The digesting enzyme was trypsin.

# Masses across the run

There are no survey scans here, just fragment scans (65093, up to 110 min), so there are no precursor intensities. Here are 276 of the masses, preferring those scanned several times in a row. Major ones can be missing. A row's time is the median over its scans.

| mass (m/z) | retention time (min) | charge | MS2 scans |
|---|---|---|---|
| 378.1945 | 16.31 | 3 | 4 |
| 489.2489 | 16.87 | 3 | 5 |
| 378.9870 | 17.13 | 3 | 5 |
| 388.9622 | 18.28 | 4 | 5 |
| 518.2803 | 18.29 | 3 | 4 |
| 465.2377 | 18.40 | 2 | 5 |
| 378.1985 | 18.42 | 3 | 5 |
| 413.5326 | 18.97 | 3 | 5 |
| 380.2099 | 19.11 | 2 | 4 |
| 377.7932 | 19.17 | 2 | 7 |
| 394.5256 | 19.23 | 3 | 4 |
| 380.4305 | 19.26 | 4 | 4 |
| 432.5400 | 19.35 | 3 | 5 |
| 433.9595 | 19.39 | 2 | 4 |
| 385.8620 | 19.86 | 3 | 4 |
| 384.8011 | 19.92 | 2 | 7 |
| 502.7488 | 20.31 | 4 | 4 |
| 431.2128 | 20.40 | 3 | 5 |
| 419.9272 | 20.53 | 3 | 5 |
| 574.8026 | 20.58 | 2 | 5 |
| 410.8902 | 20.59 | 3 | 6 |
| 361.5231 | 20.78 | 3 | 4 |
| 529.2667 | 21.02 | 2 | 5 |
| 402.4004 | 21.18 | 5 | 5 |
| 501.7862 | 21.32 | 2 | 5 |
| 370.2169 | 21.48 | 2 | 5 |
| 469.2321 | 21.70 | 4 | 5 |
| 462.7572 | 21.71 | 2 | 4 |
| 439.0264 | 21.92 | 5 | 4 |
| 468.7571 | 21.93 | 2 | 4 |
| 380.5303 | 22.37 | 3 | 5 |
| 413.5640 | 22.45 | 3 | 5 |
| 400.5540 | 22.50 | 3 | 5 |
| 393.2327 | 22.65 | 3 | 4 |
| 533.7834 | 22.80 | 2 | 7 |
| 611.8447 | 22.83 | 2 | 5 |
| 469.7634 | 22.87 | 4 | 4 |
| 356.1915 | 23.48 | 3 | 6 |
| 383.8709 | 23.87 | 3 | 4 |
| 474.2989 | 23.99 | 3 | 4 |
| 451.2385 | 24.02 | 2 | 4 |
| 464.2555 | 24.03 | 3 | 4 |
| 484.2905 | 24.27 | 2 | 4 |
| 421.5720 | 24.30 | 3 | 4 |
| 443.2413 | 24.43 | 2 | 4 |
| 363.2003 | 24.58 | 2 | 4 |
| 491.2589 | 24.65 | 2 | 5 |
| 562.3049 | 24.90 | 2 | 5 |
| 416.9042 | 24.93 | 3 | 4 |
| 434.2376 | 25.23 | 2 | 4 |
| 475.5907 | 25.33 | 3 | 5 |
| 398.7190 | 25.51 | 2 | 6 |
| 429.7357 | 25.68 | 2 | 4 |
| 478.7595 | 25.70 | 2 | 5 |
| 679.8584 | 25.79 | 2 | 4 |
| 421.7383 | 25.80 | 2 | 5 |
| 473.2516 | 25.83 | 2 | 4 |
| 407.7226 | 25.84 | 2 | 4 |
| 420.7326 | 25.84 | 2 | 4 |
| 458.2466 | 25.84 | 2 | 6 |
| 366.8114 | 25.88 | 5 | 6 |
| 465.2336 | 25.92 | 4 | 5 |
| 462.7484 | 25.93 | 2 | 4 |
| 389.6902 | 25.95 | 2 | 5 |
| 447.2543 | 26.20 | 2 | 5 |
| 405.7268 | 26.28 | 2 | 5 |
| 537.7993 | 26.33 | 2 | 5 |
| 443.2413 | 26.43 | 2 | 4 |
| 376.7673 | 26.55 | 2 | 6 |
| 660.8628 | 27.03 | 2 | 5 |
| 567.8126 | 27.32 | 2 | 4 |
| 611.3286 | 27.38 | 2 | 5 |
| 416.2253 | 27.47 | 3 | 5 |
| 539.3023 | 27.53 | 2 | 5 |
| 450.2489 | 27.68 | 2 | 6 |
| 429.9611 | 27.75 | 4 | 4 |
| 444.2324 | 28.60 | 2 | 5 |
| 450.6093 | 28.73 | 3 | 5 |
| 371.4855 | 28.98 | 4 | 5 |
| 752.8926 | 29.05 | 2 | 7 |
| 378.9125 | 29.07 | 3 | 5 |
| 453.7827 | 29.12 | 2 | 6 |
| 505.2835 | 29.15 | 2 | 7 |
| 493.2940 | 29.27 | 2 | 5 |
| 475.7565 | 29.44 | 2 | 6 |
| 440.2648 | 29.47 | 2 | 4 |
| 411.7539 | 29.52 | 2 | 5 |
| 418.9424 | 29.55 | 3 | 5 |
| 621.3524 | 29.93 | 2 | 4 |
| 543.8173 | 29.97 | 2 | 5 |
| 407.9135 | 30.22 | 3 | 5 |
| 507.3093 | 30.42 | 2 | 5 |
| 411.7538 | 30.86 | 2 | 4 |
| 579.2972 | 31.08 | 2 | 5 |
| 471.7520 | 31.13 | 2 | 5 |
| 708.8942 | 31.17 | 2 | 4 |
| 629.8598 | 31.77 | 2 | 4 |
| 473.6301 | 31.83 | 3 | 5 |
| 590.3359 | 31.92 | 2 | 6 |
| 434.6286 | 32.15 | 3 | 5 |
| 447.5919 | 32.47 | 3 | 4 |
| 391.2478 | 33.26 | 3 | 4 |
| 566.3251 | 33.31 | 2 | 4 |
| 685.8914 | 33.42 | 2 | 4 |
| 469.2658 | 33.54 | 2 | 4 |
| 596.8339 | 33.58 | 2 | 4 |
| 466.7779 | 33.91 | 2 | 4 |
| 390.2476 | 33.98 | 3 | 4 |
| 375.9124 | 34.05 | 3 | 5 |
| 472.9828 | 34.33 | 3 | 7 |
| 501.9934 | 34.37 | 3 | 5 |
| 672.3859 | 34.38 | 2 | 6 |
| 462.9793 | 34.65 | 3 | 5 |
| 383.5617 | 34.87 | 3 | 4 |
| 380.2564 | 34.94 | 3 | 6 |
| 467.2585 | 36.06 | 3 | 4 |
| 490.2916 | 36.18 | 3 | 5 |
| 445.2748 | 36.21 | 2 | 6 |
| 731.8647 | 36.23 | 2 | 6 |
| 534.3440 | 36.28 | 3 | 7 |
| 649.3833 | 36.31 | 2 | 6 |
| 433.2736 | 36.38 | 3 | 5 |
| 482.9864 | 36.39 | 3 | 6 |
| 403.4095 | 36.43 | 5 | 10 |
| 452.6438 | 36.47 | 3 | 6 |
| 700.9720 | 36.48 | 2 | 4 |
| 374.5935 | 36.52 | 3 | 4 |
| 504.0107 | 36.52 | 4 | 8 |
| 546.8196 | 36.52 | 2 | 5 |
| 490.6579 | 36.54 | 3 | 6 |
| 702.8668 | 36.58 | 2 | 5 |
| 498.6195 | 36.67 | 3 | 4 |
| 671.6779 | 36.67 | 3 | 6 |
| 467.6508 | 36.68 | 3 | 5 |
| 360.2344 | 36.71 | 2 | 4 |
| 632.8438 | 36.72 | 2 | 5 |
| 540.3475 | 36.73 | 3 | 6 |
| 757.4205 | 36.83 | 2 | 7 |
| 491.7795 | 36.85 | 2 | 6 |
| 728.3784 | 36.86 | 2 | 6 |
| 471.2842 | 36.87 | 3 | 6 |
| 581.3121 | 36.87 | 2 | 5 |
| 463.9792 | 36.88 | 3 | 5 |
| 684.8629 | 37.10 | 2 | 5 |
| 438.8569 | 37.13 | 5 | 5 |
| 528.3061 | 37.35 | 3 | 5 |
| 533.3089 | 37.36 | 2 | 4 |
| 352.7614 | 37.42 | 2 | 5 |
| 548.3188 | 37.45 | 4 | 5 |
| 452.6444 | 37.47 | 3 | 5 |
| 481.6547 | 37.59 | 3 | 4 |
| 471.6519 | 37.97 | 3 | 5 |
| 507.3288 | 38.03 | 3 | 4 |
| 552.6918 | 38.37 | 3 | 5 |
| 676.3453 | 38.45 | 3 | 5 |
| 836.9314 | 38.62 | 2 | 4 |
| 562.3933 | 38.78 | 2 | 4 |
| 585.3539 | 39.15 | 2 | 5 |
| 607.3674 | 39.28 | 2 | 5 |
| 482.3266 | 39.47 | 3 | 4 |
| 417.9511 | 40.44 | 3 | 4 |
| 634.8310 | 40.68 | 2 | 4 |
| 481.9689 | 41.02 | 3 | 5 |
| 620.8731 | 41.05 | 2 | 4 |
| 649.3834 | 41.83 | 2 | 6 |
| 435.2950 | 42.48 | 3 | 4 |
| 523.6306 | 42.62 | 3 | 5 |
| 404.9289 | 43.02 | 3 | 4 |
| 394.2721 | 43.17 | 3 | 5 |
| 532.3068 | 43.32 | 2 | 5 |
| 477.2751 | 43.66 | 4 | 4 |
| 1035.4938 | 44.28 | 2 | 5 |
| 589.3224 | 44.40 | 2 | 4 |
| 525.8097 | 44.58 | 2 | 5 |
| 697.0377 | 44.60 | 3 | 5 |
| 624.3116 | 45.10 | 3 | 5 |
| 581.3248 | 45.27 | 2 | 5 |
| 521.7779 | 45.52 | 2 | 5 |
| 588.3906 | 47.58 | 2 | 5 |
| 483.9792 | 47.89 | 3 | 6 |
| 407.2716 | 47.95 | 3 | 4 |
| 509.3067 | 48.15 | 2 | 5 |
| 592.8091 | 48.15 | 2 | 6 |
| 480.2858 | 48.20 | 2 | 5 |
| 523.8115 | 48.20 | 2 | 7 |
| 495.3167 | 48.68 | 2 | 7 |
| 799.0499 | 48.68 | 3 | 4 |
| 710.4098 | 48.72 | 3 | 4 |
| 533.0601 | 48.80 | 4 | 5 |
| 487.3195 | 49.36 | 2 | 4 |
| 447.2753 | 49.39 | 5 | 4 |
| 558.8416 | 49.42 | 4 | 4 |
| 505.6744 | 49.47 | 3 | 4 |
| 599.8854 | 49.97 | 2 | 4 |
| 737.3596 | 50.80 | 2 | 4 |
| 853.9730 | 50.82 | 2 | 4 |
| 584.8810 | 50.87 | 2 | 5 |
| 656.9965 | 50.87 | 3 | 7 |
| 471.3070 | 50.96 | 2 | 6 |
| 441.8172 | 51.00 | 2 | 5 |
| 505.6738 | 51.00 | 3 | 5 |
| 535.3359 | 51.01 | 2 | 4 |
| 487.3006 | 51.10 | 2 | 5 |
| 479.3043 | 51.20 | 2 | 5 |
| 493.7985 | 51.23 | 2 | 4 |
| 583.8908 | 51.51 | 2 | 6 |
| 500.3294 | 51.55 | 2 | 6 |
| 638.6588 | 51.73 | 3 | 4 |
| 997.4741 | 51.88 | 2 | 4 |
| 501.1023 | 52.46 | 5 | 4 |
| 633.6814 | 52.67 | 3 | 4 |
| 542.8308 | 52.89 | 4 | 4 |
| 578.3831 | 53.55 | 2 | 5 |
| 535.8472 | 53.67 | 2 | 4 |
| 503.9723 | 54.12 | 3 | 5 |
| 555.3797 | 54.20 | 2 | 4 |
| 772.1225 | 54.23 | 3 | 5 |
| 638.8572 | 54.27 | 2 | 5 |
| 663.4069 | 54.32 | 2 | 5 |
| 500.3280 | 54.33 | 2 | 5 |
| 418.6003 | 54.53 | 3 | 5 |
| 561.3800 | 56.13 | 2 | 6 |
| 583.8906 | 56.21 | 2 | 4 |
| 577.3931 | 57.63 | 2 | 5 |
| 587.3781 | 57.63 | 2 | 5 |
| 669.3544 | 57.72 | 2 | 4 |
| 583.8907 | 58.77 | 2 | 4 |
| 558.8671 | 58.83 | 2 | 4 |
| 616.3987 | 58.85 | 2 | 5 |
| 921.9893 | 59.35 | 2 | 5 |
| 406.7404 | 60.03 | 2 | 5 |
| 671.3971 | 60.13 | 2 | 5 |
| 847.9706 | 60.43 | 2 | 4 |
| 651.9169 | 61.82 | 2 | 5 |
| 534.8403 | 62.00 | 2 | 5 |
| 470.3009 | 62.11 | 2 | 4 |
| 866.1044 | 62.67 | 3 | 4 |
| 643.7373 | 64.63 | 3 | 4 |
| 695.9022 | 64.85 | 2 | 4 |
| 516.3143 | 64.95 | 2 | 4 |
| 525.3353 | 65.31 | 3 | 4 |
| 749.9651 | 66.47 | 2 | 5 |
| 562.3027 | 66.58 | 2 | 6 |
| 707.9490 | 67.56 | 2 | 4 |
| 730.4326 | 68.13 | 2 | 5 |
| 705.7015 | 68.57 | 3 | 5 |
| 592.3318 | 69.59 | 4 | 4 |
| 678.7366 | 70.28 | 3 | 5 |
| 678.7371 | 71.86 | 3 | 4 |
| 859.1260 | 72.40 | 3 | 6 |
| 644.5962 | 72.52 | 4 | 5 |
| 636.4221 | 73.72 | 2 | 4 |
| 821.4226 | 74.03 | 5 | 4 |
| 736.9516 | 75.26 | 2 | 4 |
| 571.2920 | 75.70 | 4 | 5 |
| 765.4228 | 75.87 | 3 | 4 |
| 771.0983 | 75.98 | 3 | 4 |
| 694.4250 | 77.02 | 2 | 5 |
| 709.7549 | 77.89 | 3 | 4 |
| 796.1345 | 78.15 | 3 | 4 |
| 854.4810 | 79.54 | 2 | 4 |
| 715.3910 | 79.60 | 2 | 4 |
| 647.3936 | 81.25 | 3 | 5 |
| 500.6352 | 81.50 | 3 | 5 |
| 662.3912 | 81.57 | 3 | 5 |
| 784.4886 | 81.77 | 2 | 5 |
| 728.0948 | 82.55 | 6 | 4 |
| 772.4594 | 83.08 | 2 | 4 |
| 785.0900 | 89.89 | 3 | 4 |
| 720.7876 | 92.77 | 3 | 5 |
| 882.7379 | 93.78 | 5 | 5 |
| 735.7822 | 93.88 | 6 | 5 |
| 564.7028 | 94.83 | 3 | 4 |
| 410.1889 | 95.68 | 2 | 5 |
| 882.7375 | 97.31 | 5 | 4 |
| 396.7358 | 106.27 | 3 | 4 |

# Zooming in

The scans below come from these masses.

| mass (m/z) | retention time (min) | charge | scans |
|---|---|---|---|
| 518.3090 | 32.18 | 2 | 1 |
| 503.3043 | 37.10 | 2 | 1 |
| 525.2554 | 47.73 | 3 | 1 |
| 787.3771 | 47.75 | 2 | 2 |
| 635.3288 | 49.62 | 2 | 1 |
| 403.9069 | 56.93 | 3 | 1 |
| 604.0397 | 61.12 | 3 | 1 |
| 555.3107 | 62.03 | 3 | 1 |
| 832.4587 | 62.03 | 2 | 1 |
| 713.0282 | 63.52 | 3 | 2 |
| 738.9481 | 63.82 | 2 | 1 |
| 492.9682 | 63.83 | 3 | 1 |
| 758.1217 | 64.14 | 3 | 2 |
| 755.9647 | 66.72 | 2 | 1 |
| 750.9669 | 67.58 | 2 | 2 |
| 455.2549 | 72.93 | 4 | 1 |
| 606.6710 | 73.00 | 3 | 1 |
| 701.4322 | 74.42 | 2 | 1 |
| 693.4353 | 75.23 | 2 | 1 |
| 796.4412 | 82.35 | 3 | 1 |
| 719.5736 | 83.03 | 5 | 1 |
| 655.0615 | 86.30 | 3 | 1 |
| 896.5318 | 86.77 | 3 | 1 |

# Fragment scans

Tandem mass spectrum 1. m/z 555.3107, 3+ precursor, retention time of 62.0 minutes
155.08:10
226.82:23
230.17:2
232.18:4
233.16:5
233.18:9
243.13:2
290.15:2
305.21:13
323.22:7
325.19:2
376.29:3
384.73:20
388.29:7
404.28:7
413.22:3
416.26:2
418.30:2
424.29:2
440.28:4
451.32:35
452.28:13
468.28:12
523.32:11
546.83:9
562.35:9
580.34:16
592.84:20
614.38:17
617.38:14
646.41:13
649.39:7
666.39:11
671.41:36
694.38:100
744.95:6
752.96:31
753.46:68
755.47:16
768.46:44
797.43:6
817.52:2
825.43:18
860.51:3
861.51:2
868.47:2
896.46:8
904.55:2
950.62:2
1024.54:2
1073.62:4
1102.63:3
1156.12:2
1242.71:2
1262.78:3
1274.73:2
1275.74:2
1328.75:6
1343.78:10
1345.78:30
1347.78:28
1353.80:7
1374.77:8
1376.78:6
Interpreted peaks:
155.08,internal-PG
305.21,cleaved tag
384.73,y4²⁺
424.29,a1
451.32,y1
452.28,b1
523.32,b2
580.34,b3
614.38,y2
666.39,a4
671.41,y3
694.38,b4
768.46,y4
797.43,a5
825.43,b5
868.47,a6
896.46,b6
Rank 1: [TMTpro]-FAGNMAPGYK[TMTpro]
Estimated confidence: near certain
Other possibilities: none

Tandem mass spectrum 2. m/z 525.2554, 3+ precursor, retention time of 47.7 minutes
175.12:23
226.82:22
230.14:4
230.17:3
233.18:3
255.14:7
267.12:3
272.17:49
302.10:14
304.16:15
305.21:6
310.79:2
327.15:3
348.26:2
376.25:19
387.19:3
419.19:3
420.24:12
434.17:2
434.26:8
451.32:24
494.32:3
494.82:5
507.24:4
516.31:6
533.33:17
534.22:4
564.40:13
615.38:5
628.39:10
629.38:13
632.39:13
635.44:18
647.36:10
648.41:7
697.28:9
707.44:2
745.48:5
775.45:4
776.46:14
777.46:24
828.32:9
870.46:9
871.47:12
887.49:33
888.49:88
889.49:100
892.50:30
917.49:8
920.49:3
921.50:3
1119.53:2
Interpreted peaks:
175.12,y1
304.16,y2
305.21,cleaved tag
348.26,a1
376.25,b1
419.19,y3
534.22,y4
647.36,b4
697.28,y5
828.32,y6
Rank 1: [TMTpro]-APSSVMYDDER
Estimated confidence: very likely
Other possibilities: none

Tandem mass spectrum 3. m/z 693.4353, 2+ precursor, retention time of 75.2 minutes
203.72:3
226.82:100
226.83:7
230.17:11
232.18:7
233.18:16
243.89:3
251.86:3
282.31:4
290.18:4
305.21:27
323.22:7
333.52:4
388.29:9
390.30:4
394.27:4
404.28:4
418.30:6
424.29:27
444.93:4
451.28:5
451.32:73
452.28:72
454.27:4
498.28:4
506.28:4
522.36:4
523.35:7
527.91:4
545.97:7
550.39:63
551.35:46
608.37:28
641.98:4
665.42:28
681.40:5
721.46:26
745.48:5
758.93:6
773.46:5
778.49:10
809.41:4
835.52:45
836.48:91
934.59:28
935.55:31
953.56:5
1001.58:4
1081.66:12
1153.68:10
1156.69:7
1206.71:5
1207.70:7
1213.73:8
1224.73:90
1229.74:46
Interpreted peaks:
305.21,cleaved tag
424.29,a1
451.32,y1
452.28,b1
523.35,a2
550.39,y2
551.35,b2
608.37,b3
665.42,y3
721.46,b4
835.52,y5
836.48,b5
934.59,y6
935.55,b6
Rank 1: [TMTpro]-FVGLDVK[TMTpro]
Estimated confidence: near certain
Other possibilities: none

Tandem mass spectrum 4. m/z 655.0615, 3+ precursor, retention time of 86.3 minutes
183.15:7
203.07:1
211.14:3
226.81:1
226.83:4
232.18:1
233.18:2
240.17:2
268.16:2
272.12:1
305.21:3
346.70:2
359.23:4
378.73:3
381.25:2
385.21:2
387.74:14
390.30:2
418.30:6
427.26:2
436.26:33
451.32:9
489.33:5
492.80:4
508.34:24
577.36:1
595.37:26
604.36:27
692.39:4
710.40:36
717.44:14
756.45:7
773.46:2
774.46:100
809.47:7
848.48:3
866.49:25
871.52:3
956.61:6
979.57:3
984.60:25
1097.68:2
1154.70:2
Interpreted peaks:
183.15,internal-PL-CO
203.07,internal-DS
211.14,internal-PL
268.16,internal-LGP
272.12,internal-GVD
305.21,cleaved tag
346.70,y4-H2O²⁺
381.25,internal-LGPL
385.21,internal-IGVD
390.30,a1
418.30,b1
451.32,y1
489.33,b2
508.34,y2
577.36,y3-H2O
595.37,y3
604.36,b3
692.39,y4-H2O
710.40,y4
717.44,b4
756.45,b5-H2O
774.46,b5
809.47,y5
848.48,y6-H2O
866.49,y6
871.52,b6
956.61,a7
979.57,y7
984.60,b7
1097.68,b8
1154.70,b9
Rank 1: [TMTpro]-LADLGPLIGVDSGK[TMTpro]
Estimated confidence: near certain
Other possibilities: none

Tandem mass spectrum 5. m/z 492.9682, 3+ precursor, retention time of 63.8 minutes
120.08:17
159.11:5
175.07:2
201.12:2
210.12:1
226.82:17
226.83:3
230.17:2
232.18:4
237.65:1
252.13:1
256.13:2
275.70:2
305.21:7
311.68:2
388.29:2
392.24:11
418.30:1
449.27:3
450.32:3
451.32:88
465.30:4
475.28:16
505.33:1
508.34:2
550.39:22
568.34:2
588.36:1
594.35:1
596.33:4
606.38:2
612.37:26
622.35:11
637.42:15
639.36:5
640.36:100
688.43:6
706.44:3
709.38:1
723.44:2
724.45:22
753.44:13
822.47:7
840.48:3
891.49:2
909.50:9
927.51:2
Interpreted peaks:
120.08,F immonium
175.07,internal-SS
201.12,internal-IS
275.70,y2²⁺
305.21,cleaved tag
392.24,b1
451.32,y1
465.30,a2
475.28,b2-H2O
550.39,y2
612.37,a3
622.35,b3-H2O
637.42,y3
640.36,b3
706.44,y4-H2O
724.45,y4
753.44,b4
822.47,b5-H2O
840.48,b5
909.50,b6-H2O
927.51,b6
Rank 1: [TMTpro]-STFISSVK[TMTpro]
Estimated confidence: near certain
Other possibilities: none

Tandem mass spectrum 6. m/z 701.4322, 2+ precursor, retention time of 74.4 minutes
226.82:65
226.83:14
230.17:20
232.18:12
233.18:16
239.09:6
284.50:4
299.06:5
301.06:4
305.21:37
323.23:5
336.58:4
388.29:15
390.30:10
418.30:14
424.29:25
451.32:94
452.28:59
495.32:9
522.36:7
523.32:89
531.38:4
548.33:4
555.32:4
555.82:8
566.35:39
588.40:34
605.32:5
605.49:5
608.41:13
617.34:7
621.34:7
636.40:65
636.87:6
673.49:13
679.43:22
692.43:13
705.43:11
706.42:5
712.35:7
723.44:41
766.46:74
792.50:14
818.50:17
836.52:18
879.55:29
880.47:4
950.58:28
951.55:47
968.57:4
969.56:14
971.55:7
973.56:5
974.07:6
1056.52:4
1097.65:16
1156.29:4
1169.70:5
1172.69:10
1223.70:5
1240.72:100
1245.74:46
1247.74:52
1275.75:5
Interpreted peaks:
305.21,cleaved tag
424.29,a1
451.32,y1
452.28,b1
495.32,a2
523.32,b2
566.35,y2
608.41,a3
636.40,b3
679.43,y3
692.43,p-H2O²⁺
705.43,b4-H2O
723.44,b4
766.46,y4
818.50,b5-H2O
836.52,b5
879.55,y5
950.58,y6
951.55,b6
Rank 1: [TMTpro]-FAISIDK[TMTpro]
Estimated confidence: near certain
Other possibilities: none

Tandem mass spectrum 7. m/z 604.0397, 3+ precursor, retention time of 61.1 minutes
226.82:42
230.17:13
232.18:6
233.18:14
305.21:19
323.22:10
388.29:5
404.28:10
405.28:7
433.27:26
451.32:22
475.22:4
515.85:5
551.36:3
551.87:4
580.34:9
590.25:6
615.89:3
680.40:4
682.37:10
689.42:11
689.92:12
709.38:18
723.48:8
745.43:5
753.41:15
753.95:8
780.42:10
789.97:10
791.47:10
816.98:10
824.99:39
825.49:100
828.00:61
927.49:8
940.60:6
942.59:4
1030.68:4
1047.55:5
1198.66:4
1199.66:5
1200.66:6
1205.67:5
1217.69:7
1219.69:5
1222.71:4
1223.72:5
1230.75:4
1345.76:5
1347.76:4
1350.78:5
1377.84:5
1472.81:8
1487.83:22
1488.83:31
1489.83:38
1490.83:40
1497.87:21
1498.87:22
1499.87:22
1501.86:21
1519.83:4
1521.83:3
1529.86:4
Interpreted peaks:
305.21,cleaved tag
405.28,a1
433.27,b1
451.32,y1
515.85,y3²⁺
551.36,y4²⁺
551.87,y4²⁺ iso1
580.34,b2
615.89,y5²⁺
680.40,b6²⁺
689.42,y6²⁺
689.92,y6²⁺ iso1
709.38,b3
780.42,b4
927.49,b5
1030.68,y3
1230.75,y5
1377.84,y6
Rank 1: [TMTpro]-QFEAFK[TMTpro]K[TMTpro]
Estimated confidence: near certain
Other possibilities: none

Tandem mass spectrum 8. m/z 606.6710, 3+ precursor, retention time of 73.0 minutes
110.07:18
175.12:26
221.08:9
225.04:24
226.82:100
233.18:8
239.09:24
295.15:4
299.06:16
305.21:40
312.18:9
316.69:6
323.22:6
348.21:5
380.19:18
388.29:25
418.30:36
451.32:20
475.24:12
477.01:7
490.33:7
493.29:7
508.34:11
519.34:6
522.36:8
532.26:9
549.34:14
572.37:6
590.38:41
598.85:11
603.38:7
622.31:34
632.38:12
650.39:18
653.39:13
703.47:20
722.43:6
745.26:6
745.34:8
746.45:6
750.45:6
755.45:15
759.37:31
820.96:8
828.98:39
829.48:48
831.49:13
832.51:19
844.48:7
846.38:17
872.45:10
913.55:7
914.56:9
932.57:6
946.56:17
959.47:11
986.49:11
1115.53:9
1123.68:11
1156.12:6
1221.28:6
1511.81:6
Interpreted peaks:
110.07,H immonium
175.12,y1
295.15,y2-NH3
305.21,cleaved tag
312.18,y2
380.19,y5²⁺
418.30,b1
475.24,y3
519.34,b2
572.37,b3-H2O
590.38,b3
598.85,b8²⁺
622.31,y4
703.47,b4
759.37,y5
832.51,b5
872.45,y6
946.56,b6
986.49,y7
1115.53,y8
Rank 1: [TMTpro]-LTALENLHFYHR
Estimated confidence: near certain
Other possibilities: none

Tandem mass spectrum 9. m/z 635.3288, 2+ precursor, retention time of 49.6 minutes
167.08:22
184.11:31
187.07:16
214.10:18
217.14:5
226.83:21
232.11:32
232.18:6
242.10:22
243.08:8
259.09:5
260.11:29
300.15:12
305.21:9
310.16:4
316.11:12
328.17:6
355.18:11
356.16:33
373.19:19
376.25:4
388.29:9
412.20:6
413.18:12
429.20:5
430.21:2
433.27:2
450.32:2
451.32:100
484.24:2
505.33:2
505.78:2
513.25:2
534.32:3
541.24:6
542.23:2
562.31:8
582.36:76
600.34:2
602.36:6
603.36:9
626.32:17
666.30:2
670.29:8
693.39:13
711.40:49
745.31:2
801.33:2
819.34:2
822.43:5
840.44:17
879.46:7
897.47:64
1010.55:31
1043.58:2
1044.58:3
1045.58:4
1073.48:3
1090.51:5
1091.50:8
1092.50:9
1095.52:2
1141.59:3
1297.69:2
Interpreted peaks:
187.07,internal-GE
232.11,a2
242.10,b2-H2O
243.08,b2-NH3
259.09,internal-EE
260.11,b2
300.15,internal-LGE
305.21,cleaved tag
316.11,internal-GEE
355.18,b3-H2O
356.16,b3-NH3
373.19,b3
412.20,b4-H2O
413.18,b4-NH3
429.20,internal-LGEE
430.21,b4
451.32,y1
505.78,y6²⁺
541.24,b5-H2O
542.23,b5-NH3
582.36,y2
626.32,p-H2O²⁺
670.29,b6-H2O
693.39,y3-H2O
711.40,y3
801.33,b7-H2O
819.34,b7
822.43,y4-H2O
840.44,y4
879.46,y5-H2O
897.47,y5
1010.55,y6
1141.59,y7
Rank 1: QMLGEEMK[TMTpro]
Estimated confidence: near certain
Other possibilities: none

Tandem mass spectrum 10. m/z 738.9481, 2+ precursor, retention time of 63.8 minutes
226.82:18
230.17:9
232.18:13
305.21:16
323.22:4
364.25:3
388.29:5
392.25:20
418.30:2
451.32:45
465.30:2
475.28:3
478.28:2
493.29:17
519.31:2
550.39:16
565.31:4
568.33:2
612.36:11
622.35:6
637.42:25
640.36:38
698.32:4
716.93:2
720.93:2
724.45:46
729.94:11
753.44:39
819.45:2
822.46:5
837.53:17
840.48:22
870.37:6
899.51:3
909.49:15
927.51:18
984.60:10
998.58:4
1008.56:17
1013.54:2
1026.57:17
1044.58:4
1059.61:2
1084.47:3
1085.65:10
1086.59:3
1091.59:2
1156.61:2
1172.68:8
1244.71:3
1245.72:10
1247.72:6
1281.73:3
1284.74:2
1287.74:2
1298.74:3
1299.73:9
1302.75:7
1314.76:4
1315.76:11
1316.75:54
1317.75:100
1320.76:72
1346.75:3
The same neutral mass as scan 5, at another charge and at about the same time. Recurring here: scan 5's b3, b4, b5, b6, y1, y2, y3 and y4.
Interpreted peaks:
305.21,cleaved tag
364.25,a1
392.25,b1
451.32,y1
465.30,a2
475.28,b2-H2O
493.29,b2
550.39,y2
612.36,a3
622.35,b3-H2O
637.42,y3
640.36,b3
724.45,y4
729.94,p-H2O²⁺
753.44,b4
822.46,b5-H2O
837.53,y5
840.48,b5
899.51,a6
909.49,b6-H2O
927.51,b6
984.60,y6
998.58,a7
1008.56,b7-H2O
1026.57,b7
1085.65,y7
Rank 1: [TMTpro]-STFISSVK[TMTpro]
Estimated confidence: near certain
Other possibilities: none

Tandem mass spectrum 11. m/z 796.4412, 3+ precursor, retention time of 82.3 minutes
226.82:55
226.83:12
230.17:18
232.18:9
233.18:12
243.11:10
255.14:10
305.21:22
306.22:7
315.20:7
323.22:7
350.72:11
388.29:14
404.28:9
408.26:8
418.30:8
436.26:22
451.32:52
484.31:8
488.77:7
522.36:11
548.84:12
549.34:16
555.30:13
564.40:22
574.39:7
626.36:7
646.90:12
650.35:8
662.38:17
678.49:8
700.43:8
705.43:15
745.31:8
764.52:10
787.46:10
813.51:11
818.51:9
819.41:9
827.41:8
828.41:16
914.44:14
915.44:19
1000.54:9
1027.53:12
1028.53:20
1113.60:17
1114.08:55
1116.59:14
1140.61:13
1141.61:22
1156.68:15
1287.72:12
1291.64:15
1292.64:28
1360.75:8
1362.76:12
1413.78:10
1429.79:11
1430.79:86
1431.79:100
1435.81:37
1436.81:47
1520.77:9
Interpreted peaks:
255.14,y2-NH3
305.21,cleaved tag
408.26,a1
436.26,b1
484.31,b3²⁺
548.84,b4²⁺
549.34,b4²⁺ iso1
555.30,y4
646.90,b6²⁺
819.41,y6
1291.64,y10
Rank 1: [TMTpro]-MK[TMTpro]VEPVFETYPWPR
Estimated confidence: very likely
Other possibilities: none

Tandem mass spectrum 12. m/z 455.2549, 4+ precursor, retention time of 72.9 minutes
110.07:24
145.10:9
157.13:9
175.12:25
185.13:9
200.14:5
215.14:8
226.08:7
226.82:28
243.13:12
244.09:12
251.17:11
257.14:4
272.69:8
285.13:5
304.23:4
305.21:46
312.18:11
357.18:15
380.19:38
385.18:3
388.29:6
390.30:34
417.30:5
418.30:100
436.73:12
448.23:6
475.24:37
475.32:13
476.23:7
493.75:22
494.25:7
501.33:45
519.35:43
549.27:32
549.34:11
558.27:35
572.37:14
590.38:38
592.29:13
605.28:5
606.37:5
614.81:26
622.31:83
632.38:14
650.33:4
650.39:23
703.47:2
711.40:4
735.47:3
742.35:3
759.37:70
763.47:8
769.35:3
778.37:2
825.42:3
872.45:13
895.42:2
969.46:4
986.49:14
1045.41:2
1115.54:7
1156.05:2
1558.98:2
Same neutral mass as scan 8, at another charge and at about the same time. Shared peaks include that scan's y2, y3, y4, y5, y5²⁺, y6, y7 and y8.
Interpreted peaks:
110.07,H immonium
157.13,internal-AL-CO
175.12,y1
185.13,internal-AL
215.14,internal-LE-CO
226.08,internal-EN-H2O
243.13,internal-LE
244.09,internal-EN
257.14,internal-HF-CO
285.13,internal-HF
305.21,cleaved tag
312.18,y2
357.18,internal-LEN
380.19,y5²⁺
390.30,a1
418.30,b1
436.73,y6²⁺
475.24,y3
493.75,y7²⁺
501.33,b2-H2O
519.35,b2
549.27,y8-H2O²⁺
558.27,y8²⁺
572.37,b3-H2O
590.38,b3
605.28,y4-NH3
614.81,y9²⁺
622.31,y4
650.33,y10²⁺
703.47,b4
742.35,y5-NH3
759.37,y5
872.45,y6
969.46,y7-NH3
986.49,y7
1115.54,y8
Rank 1: [TMTpro]-LTALENLHFYHR
Estimated confidence: near certain
Other possibilities: none

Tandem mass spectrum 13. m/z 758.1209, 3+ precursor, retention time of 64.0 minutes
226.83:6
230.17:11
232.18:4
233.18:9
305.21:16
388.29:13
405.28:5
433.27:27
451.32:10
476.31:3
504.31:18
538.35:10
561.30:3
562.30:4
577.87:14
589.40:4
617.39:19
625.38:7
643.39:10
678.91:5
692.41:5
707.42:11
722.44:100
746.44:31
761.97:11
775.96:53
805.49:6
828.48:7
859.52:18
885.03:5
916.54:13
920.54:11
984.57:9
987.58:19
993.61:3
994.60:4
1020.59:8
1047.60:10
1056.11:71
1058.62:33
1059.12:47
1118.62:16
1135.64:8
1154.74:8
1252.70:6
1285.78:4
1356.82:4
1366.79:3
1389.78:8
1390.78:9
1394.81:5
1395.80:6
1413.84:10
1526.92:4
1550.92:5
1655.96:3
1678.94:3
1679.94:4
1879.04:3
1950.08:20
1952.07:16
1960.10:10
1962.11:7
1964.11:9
Interpreted peaks:
305.21,cleaved tag
405.28,a1
433.27,b1
451.32,y1
476.31,a2
504.31,b2
538.35,y2
577.87,y5²⁺
589.40,a3
617.39,b3
625.38,y3
643.39,y6²⁺
678.91,y7²⁺
692.41,internal-GAMK[TMTpro]
707.42,y8²⁺
722.44,y4
746.44,b4
775.96,b9²⁺
828.48,y10²⁺
859.52,b5
885.03,y11²⁺
916.54,b6
920.54,y12²⁺
987.58,b7
1118.62,b8
1154.74,y5
1285.78,y6
1356.82,y7
1413.84,y8
1526.92,y9
1550.92,b9
1655.96,y10
Rank 1: [TMTpro]-QALELGAMK[TMTpro]PSSK[TMTpro]
Estimated confidence: near certain
Other possibilities: none

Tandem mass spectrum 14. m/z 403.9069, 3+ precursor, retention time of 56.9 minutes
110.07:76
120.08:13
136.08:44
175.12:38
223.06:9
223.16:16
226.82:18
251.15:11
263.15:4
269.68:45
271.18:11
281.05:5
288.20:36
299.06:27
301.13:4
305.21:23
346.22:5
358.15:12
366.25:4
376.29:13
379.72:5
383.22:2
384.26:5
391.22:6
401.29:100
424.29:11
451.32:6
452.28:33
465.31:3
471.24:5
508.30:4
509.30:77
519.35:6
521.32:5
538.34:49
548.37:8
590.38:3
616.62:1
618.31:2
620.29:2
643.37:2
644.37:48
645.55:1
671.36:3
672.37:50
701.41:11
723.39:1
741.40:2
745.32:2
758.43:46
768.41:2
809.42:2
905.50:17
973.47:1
Interpreted peaks:
110.07,H immonium
120.08,F immonium
136.08,Y immonium
175.12,y1
223.16,internal-HI-CO
251.15,internal-HI
269.68,y4²⁺
271.18,y2-NH3
288.20,y2
301.13,internal-YH
305.21,cleaved tag
358.15,internal-GYH
379.72,y6²⁺
384.26,y3-NH3
401.29,y3
424.29,a1
452.28,b1
471.24,internal-GYHI
509.30,b2
521.32,y4-NH3
538.34,y4
644.37,a3
672.37,b3
701.41,y5
741.40,y6-NH3
758.43,y6
809.42,b4
Rank 1: [TMTpro]-FGYHIIR
Estimated confidence: near certain
Other possibilities: none

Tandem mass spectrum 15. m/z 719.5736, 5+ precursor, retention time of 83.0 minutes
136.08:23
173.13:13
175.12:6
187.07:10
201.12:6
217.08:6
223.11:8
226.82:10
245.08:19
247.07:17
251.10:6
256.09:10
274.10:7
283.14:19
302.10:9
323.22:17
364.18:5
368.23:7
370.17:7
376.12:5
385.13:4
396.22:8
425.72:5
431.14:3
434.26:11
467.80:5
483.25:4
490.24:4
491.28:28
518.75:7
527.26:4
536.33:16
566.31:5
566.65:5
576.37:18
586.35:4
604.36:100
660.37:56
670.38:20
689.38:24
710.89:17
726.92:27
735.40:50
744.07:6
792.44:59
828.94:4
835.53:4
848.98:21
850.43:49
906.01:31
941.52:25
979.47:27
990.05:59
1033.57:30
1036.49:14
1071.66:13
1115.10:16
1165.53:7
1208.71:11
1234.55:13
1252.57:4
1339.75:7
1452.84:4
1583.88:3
Interpreted peaks: -
Rank 1: unassigned

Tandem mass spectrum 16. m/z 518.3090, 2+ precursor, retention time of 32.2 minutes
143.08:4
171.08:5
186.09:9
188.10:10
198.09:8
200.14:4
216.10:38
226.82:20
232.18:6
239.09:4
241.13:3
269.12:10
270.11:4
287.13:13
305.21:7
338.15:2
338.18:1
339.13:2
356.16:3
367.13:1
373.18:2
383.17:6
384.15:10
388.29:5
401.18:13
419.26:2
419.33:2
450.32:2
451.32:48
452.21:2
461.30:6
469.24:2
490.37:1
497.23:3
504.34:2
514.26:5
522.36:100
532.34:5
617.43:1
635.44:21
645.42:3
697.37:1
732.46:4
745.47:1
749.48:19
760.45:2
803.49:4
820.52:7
Interpreted peaks:
186.09,internal-AN
188.10,a2
198.09,b2-H2O
216.10,b2
269.12,b3-H2O
270.11,b3-NH3
287.13,b3
305.21,cleaved tag
373.18,a4
383.17,b4-H2O
384.15,b4-NH3
401.18,b4
451.32,y1
497.23,b5-NH3
504.34,y2-H2O
514.26,b5
522.36,y2
617.43,y3-H2O
635.44,y3
732.46,y4-NH3
749.48,y4
803.49,y5-NH3
820.52,y5
Rank 1: NTANIAK[TMTpro]
Estimated confidence: near certain
Other possibilities: none

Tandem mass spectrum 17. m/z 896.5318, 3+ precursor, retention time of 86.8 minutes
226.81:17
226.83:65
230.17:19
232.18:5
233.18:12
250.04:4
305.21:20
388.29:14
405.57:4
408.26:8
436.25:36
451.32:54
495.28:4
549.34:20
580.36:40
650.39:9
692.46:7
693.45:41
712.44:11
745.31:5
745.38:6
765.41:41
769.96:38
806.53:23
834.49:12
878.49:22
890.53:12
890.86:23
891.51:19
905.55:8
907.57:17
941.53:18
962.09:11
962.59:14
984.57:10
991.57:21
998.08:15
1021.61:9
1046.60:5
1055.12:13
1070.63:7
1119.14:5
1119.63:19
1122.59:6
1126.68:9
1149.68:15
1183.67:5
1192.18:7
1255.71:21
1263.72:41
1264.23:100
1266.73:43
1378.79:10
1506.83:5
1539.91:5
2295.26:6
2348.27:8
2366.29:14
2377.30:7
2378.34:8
Interpreted peaks:
305.21,cleaved tag
408.26,a1
436.25,b1
451.32,y1
549.34,b2
580.36,y2
650.39,b3
693.45,y3
712.44,b7²⁺
765.41,b4
769.96,b8²⁺
806.53,y4
878.49,b5
890.53,p-H2O³⁺
890.86,p-NH3³⁺
905.55,y10²⁺
907.57,y5
941.53,b11²⁺
962.09,y11²⁺
962.59,y11²⁺ iso1
991.57,b6
998.08,b12²⁺
1021.61,y6
1119.14,b14²⁺
1126.68,y14²⁺
1149.68,y7
Rank 1: [TMTpro]-MITDLLK[TMTpro]DQNTLLEK[TMTpro]
Estimated confidence: near certain
Other possibilities: none

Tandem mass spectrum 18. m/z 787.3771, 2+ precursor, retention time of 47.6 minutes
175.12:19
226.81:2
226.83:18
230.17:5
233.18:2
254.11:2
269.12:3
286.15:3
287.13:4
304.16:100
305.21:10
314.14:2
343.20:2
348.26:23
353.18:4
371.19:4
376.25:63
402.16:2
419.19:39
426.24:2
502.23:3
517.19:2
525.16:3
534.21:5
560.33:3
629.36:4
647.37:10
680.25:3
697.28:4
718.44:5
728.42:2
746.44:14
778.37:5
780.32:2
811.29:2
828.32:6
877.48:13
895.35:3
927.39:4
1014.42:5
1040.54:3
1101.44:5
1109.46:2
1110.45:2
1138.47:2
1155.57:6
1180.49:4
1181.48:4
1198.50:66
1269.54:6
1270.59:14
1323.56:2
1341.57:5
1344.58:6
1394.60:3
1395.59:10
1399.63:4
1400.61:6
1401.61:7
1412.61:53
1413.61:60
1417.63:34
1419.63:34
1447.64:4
Same neutral mass as scan 2, at another charge and at about the same time. Shared peaks include that scan's b1, b4, y1, y2, y3, y4, y5 and y6.
Interpreted peaks:
175.12,y1
286.15,y2-H2O
287.13,y2-NH3
304.16,y2
305.21,cleaved tag
348.26,a1
371.19,internal-PSSV
376.25,b1
402.16,y3-NH3
419.19,y3
502.23,internal-PSSVM
517.19,y4-NH3
525.16,internal-MYDD
534.21,y4
560.33,b3
629.36,b4-H2O
647.37,b4
680.25,y5-NH3
697.28,y5
718.44,a5
728.42,b5-H2O
746.44,b5
778.37,p-H2O²⁺
811.29,y6-NH3
828.32,y6
877.48,b6
927.39,y7
1014.42,y8
1040.54,b7
1101.44,y9
1155.57,b8
1180.49,y10-H2O
1181.48,y10-NH3
1198.50,y10
1270.59,b9
1399.63,b10
Rank 1: [TMTpro]-APSSVMYDDER
Estimated confidence: near certain
Other possibilities: none

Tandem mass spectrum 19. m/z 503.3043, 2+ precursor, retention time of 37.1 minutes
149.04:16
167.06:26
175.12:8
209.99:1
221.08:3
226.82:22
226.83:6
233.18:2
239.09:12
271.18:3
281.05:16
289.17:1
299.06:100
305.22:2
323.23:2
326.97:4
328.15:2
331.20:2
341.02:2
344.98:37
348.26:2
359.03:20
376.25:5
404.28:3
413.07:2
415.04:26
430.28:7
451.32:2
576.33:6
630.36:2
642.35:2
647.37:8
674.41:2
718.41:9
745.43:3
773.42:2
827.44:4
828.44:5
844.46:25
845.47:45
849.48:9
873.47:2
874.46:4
Interpreted peaks:
175.12,y1
271.18,y2-NH3
305.22,cleaved tag
348.26,a1
376.25,b1
430.28,y4
576.33,b3
630.36,y6
647.37,b4
718.41,b5
Rank 1: [TMTpro]-AAEAAIR
Estimated confidence: likely
Other possibilities: none

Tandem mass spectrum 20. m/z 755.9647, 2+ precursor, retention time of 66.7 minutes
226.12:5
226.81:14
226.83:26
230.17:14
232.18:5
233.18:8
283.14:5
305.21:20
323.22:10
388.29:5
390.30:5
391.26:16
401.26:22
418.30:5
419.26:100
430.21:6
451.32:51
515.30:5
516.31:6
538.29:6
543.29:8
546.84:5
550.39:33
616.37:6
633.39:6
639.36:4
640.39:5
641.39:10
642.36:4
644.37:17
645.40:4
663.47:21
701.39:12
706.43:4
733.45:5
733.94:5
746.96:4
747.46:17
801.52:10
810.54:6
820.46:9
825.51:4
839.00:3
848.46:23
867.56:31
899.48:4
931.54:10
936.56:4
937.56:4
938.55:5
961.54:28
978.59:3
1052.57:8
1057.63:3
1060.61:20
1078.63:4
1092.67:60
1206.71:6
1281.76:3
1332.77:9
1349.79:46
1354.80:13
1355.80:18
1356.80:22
Interpreted peaks:
226.12,internal-PQ
283.14,internal-PQG
305.21,cleaved tag
391.26,a1
419.26,b1
430.21,internal-PQGF
451.32,y1
516.31,b2
543.29,internal-PQGFL
546.84,y7²⁺
550.39,y2
616.37,a3
642.36,internal-PQGFLV
644.37,b3
663.47,y3
701.39,b4
746.96,p-H2O²⁺
747.46,p-NH3²⁺
810.54,y4
820.46,a5
848.46,b5
867.56,y5
961.54,b6
978.59,y6-NH3
1060.61,b7
1092.67,y7
Rank 1: [TMTpro]-NPQGFLVK[TMTpro]
Estimated confidence: near certain
Other possibilities: none

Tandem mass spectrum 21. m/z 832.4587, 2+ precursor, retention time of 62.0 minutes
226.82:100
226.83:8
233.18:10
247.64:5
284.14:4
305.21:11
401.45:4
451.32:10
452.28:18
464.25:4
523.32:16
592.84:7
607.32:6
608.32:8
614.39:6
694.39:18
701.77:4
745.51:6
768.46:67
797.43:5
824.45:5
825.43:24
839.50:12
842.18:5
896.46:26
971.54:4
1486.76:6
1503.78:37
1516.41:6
The same neutral mass as scan 1, at another charge and at about the same time. Shared peaks include scan 1's b1, b2, b4, b5, b6, y1, y2 and y4.
Interpreted peaks:
305.21,cleaved tag
451.32,y1
452.28,b1
523.32,b2
614.39,y2
694.39,b4
768.46,y4
797.43,a5
825.43,b5
839.50,y5
896.46,b6
Rank 1: [TMTpro]-FAGNMAPGYK[TMTpro]
Estimated confidence: near certain
Other possibilities: none

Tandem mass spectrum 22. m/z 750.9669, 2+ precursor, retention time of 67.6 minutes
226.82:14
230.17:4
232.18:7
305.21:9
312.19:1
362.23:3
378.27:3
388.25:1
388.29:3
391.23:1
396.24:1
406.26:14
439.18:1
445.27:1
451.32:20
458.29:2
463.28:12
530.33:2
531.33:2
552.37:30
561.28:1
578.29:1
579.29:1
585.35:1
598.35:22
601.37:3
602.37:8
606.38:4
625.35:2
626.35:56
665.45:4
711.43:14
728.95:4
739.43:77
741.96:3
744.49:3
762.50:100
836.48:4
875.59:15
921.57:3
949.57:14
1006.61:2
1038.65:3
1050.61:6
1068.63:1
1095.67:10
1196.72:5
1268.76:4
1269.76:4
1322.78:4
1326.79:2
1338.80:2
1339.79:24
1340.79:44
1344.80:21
Interpreted peaks:
305.21,cleaved tag
312.19,internal-PIT
378.27,a1
406.26,b1
445.27,b2-H2O
451.32,y1
463.28,b2
552.37,y2
598.35,a3
626.35,b3
665.45,y3
711.43,a4
739.43,b4
741.96,p-H2O²⁺
744.49,y4-H2O
762.50,y4
836.48,b5
875.59,y5
921.57,a6
949.57,b6
1038.65,y6
1050.61,b7
1095.67,y7
Rank 1: [TMTpro]-TGYLPITK[TMTpro]
Estimated confidence: near certain
Other possibilities: none

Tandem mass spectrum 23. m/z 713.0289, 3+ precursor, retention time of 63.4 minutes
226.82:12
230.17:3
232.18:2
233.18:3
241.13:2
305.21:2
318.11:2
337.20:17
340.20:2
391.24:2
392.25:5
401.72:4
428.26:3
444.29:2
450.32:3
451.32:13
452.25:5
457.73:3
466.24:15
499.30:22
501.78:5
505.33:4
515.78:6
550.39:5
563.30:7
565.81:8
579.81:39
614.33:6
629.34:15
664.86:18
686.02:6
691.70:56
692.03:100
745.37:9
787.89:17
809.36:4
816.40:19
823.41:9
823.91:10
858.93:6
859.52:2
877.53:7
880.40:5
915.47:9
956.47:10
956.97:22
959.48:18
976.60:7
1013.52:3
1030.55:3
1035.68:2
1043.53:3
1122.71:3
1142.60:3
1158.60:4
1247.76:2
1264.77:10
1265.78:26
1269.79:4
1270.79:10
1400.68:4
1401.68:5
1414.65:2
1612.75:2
Interpreted peaks:
305.21,cleaved tag
318.11,internal-AMD
337.20,b3²⁺
401.72,b4²⁺
428.26,y4-CH4SO
457.73,b5-NH3²⁺
466.24,b5²⁺
499.30,y5-CH4SO
515.78,b6²⁺
563.30,y5
579.81,b7²⁺
614.33,y6-CH4SO
629.34,b8²⁺
664.86,b9²⁺
691.70,p-CH4SO³⁺
692.03,p-CH4SO³⁺ iso1
745.37,y7-CH4SO
787.89,b11²⁺
816.40,y8-CH4SO
823.41,b12²⁺
823.91,b12²⁺ iso1
858.93,b13²⁺
880.40,y8
915.47,y9-CH4SO
1013.52,b6-NH3
1030.55,b6
1043.53,y10-CH4SO
1142.60,y11-CH4SO
1158.60,b7
1400.68,y13-CH4SO
1401.68,y13-CH4SO iso1
1612.75,y15-CH4SO
Rank 1: [TMTpro]-RPDEEVQVAMDAAVM[Oxidation]R
Estimated confidence: near certain
Other possibilities: none

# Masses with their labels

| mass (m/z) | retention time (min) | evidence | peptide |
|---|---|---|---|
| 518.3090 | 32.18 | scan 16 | NTANIAK[TMTpro] |
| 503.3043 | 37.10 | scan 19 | [TMTpro]-AAEAAIR (uncertain) |
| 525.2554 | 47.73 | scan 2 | [TMTpro]-APSSVMYDDER |
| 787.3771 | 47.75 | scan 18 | [TMTpro]-APSSVMYDDER |
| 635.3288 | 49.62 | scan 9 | QMLGEEMK[TMTpro] |
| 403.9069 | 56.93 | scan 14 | [TMTpro]-FGYHIIR |
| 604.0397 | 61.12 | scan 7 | [TMTpro]-QFEAFK[TMTpro]K[TMTpro] |
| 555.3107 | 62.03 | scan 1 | [TMTpro]-FAGNMAPGYK[TMTpro] |
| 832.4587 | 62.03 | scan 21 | [TMTpro]-FAGNMAPGYK[TMTpro] |
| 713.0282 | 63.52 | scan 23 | [TMTpro]-RPDEEVQVAMDAAVM[Oxidation]R |
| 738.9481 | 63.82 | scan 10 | [TMTpro]-STFISSVK[TMTpro] |
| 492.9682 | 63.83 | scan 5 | [TMTpro]-STFISSVK[TMTpro] |
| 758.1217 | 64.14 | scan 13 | [TMTpro]-QALELGAMK[TMTpro]PSSK[TMTpro] |
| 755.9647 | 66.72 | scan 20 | [TMTpro]-NPQGFLVK[TMTpro] |
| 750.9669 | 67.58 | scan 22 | [TMTpro]-TGYLPITK[TMTpro] |
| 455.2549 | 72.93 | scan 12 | [TMTpro]-LTALENLHFYHR |
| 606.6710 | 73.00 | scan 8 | [TMTpro]-LTALENLHFYHR |
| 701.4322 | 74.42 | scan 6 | [TMTpro]-FAISIDK[TMTpro] |
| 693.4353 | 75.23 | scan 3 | [TMTpro]-FVGLDVK[TMTpro] |
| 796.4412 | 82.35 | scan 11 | [TMTpro]-MK[TMTpro]VEPVFETYPWPR |
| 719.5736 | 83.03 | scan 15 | unassigned |
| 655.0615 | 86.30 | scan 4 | [TMTpro]-LADLGPLIGVDSGK[TMTpro] |
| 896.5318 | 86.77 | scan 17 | [TMTpro]-MITDLLK[TMTpro]DQNTLLEK[TMTpro] |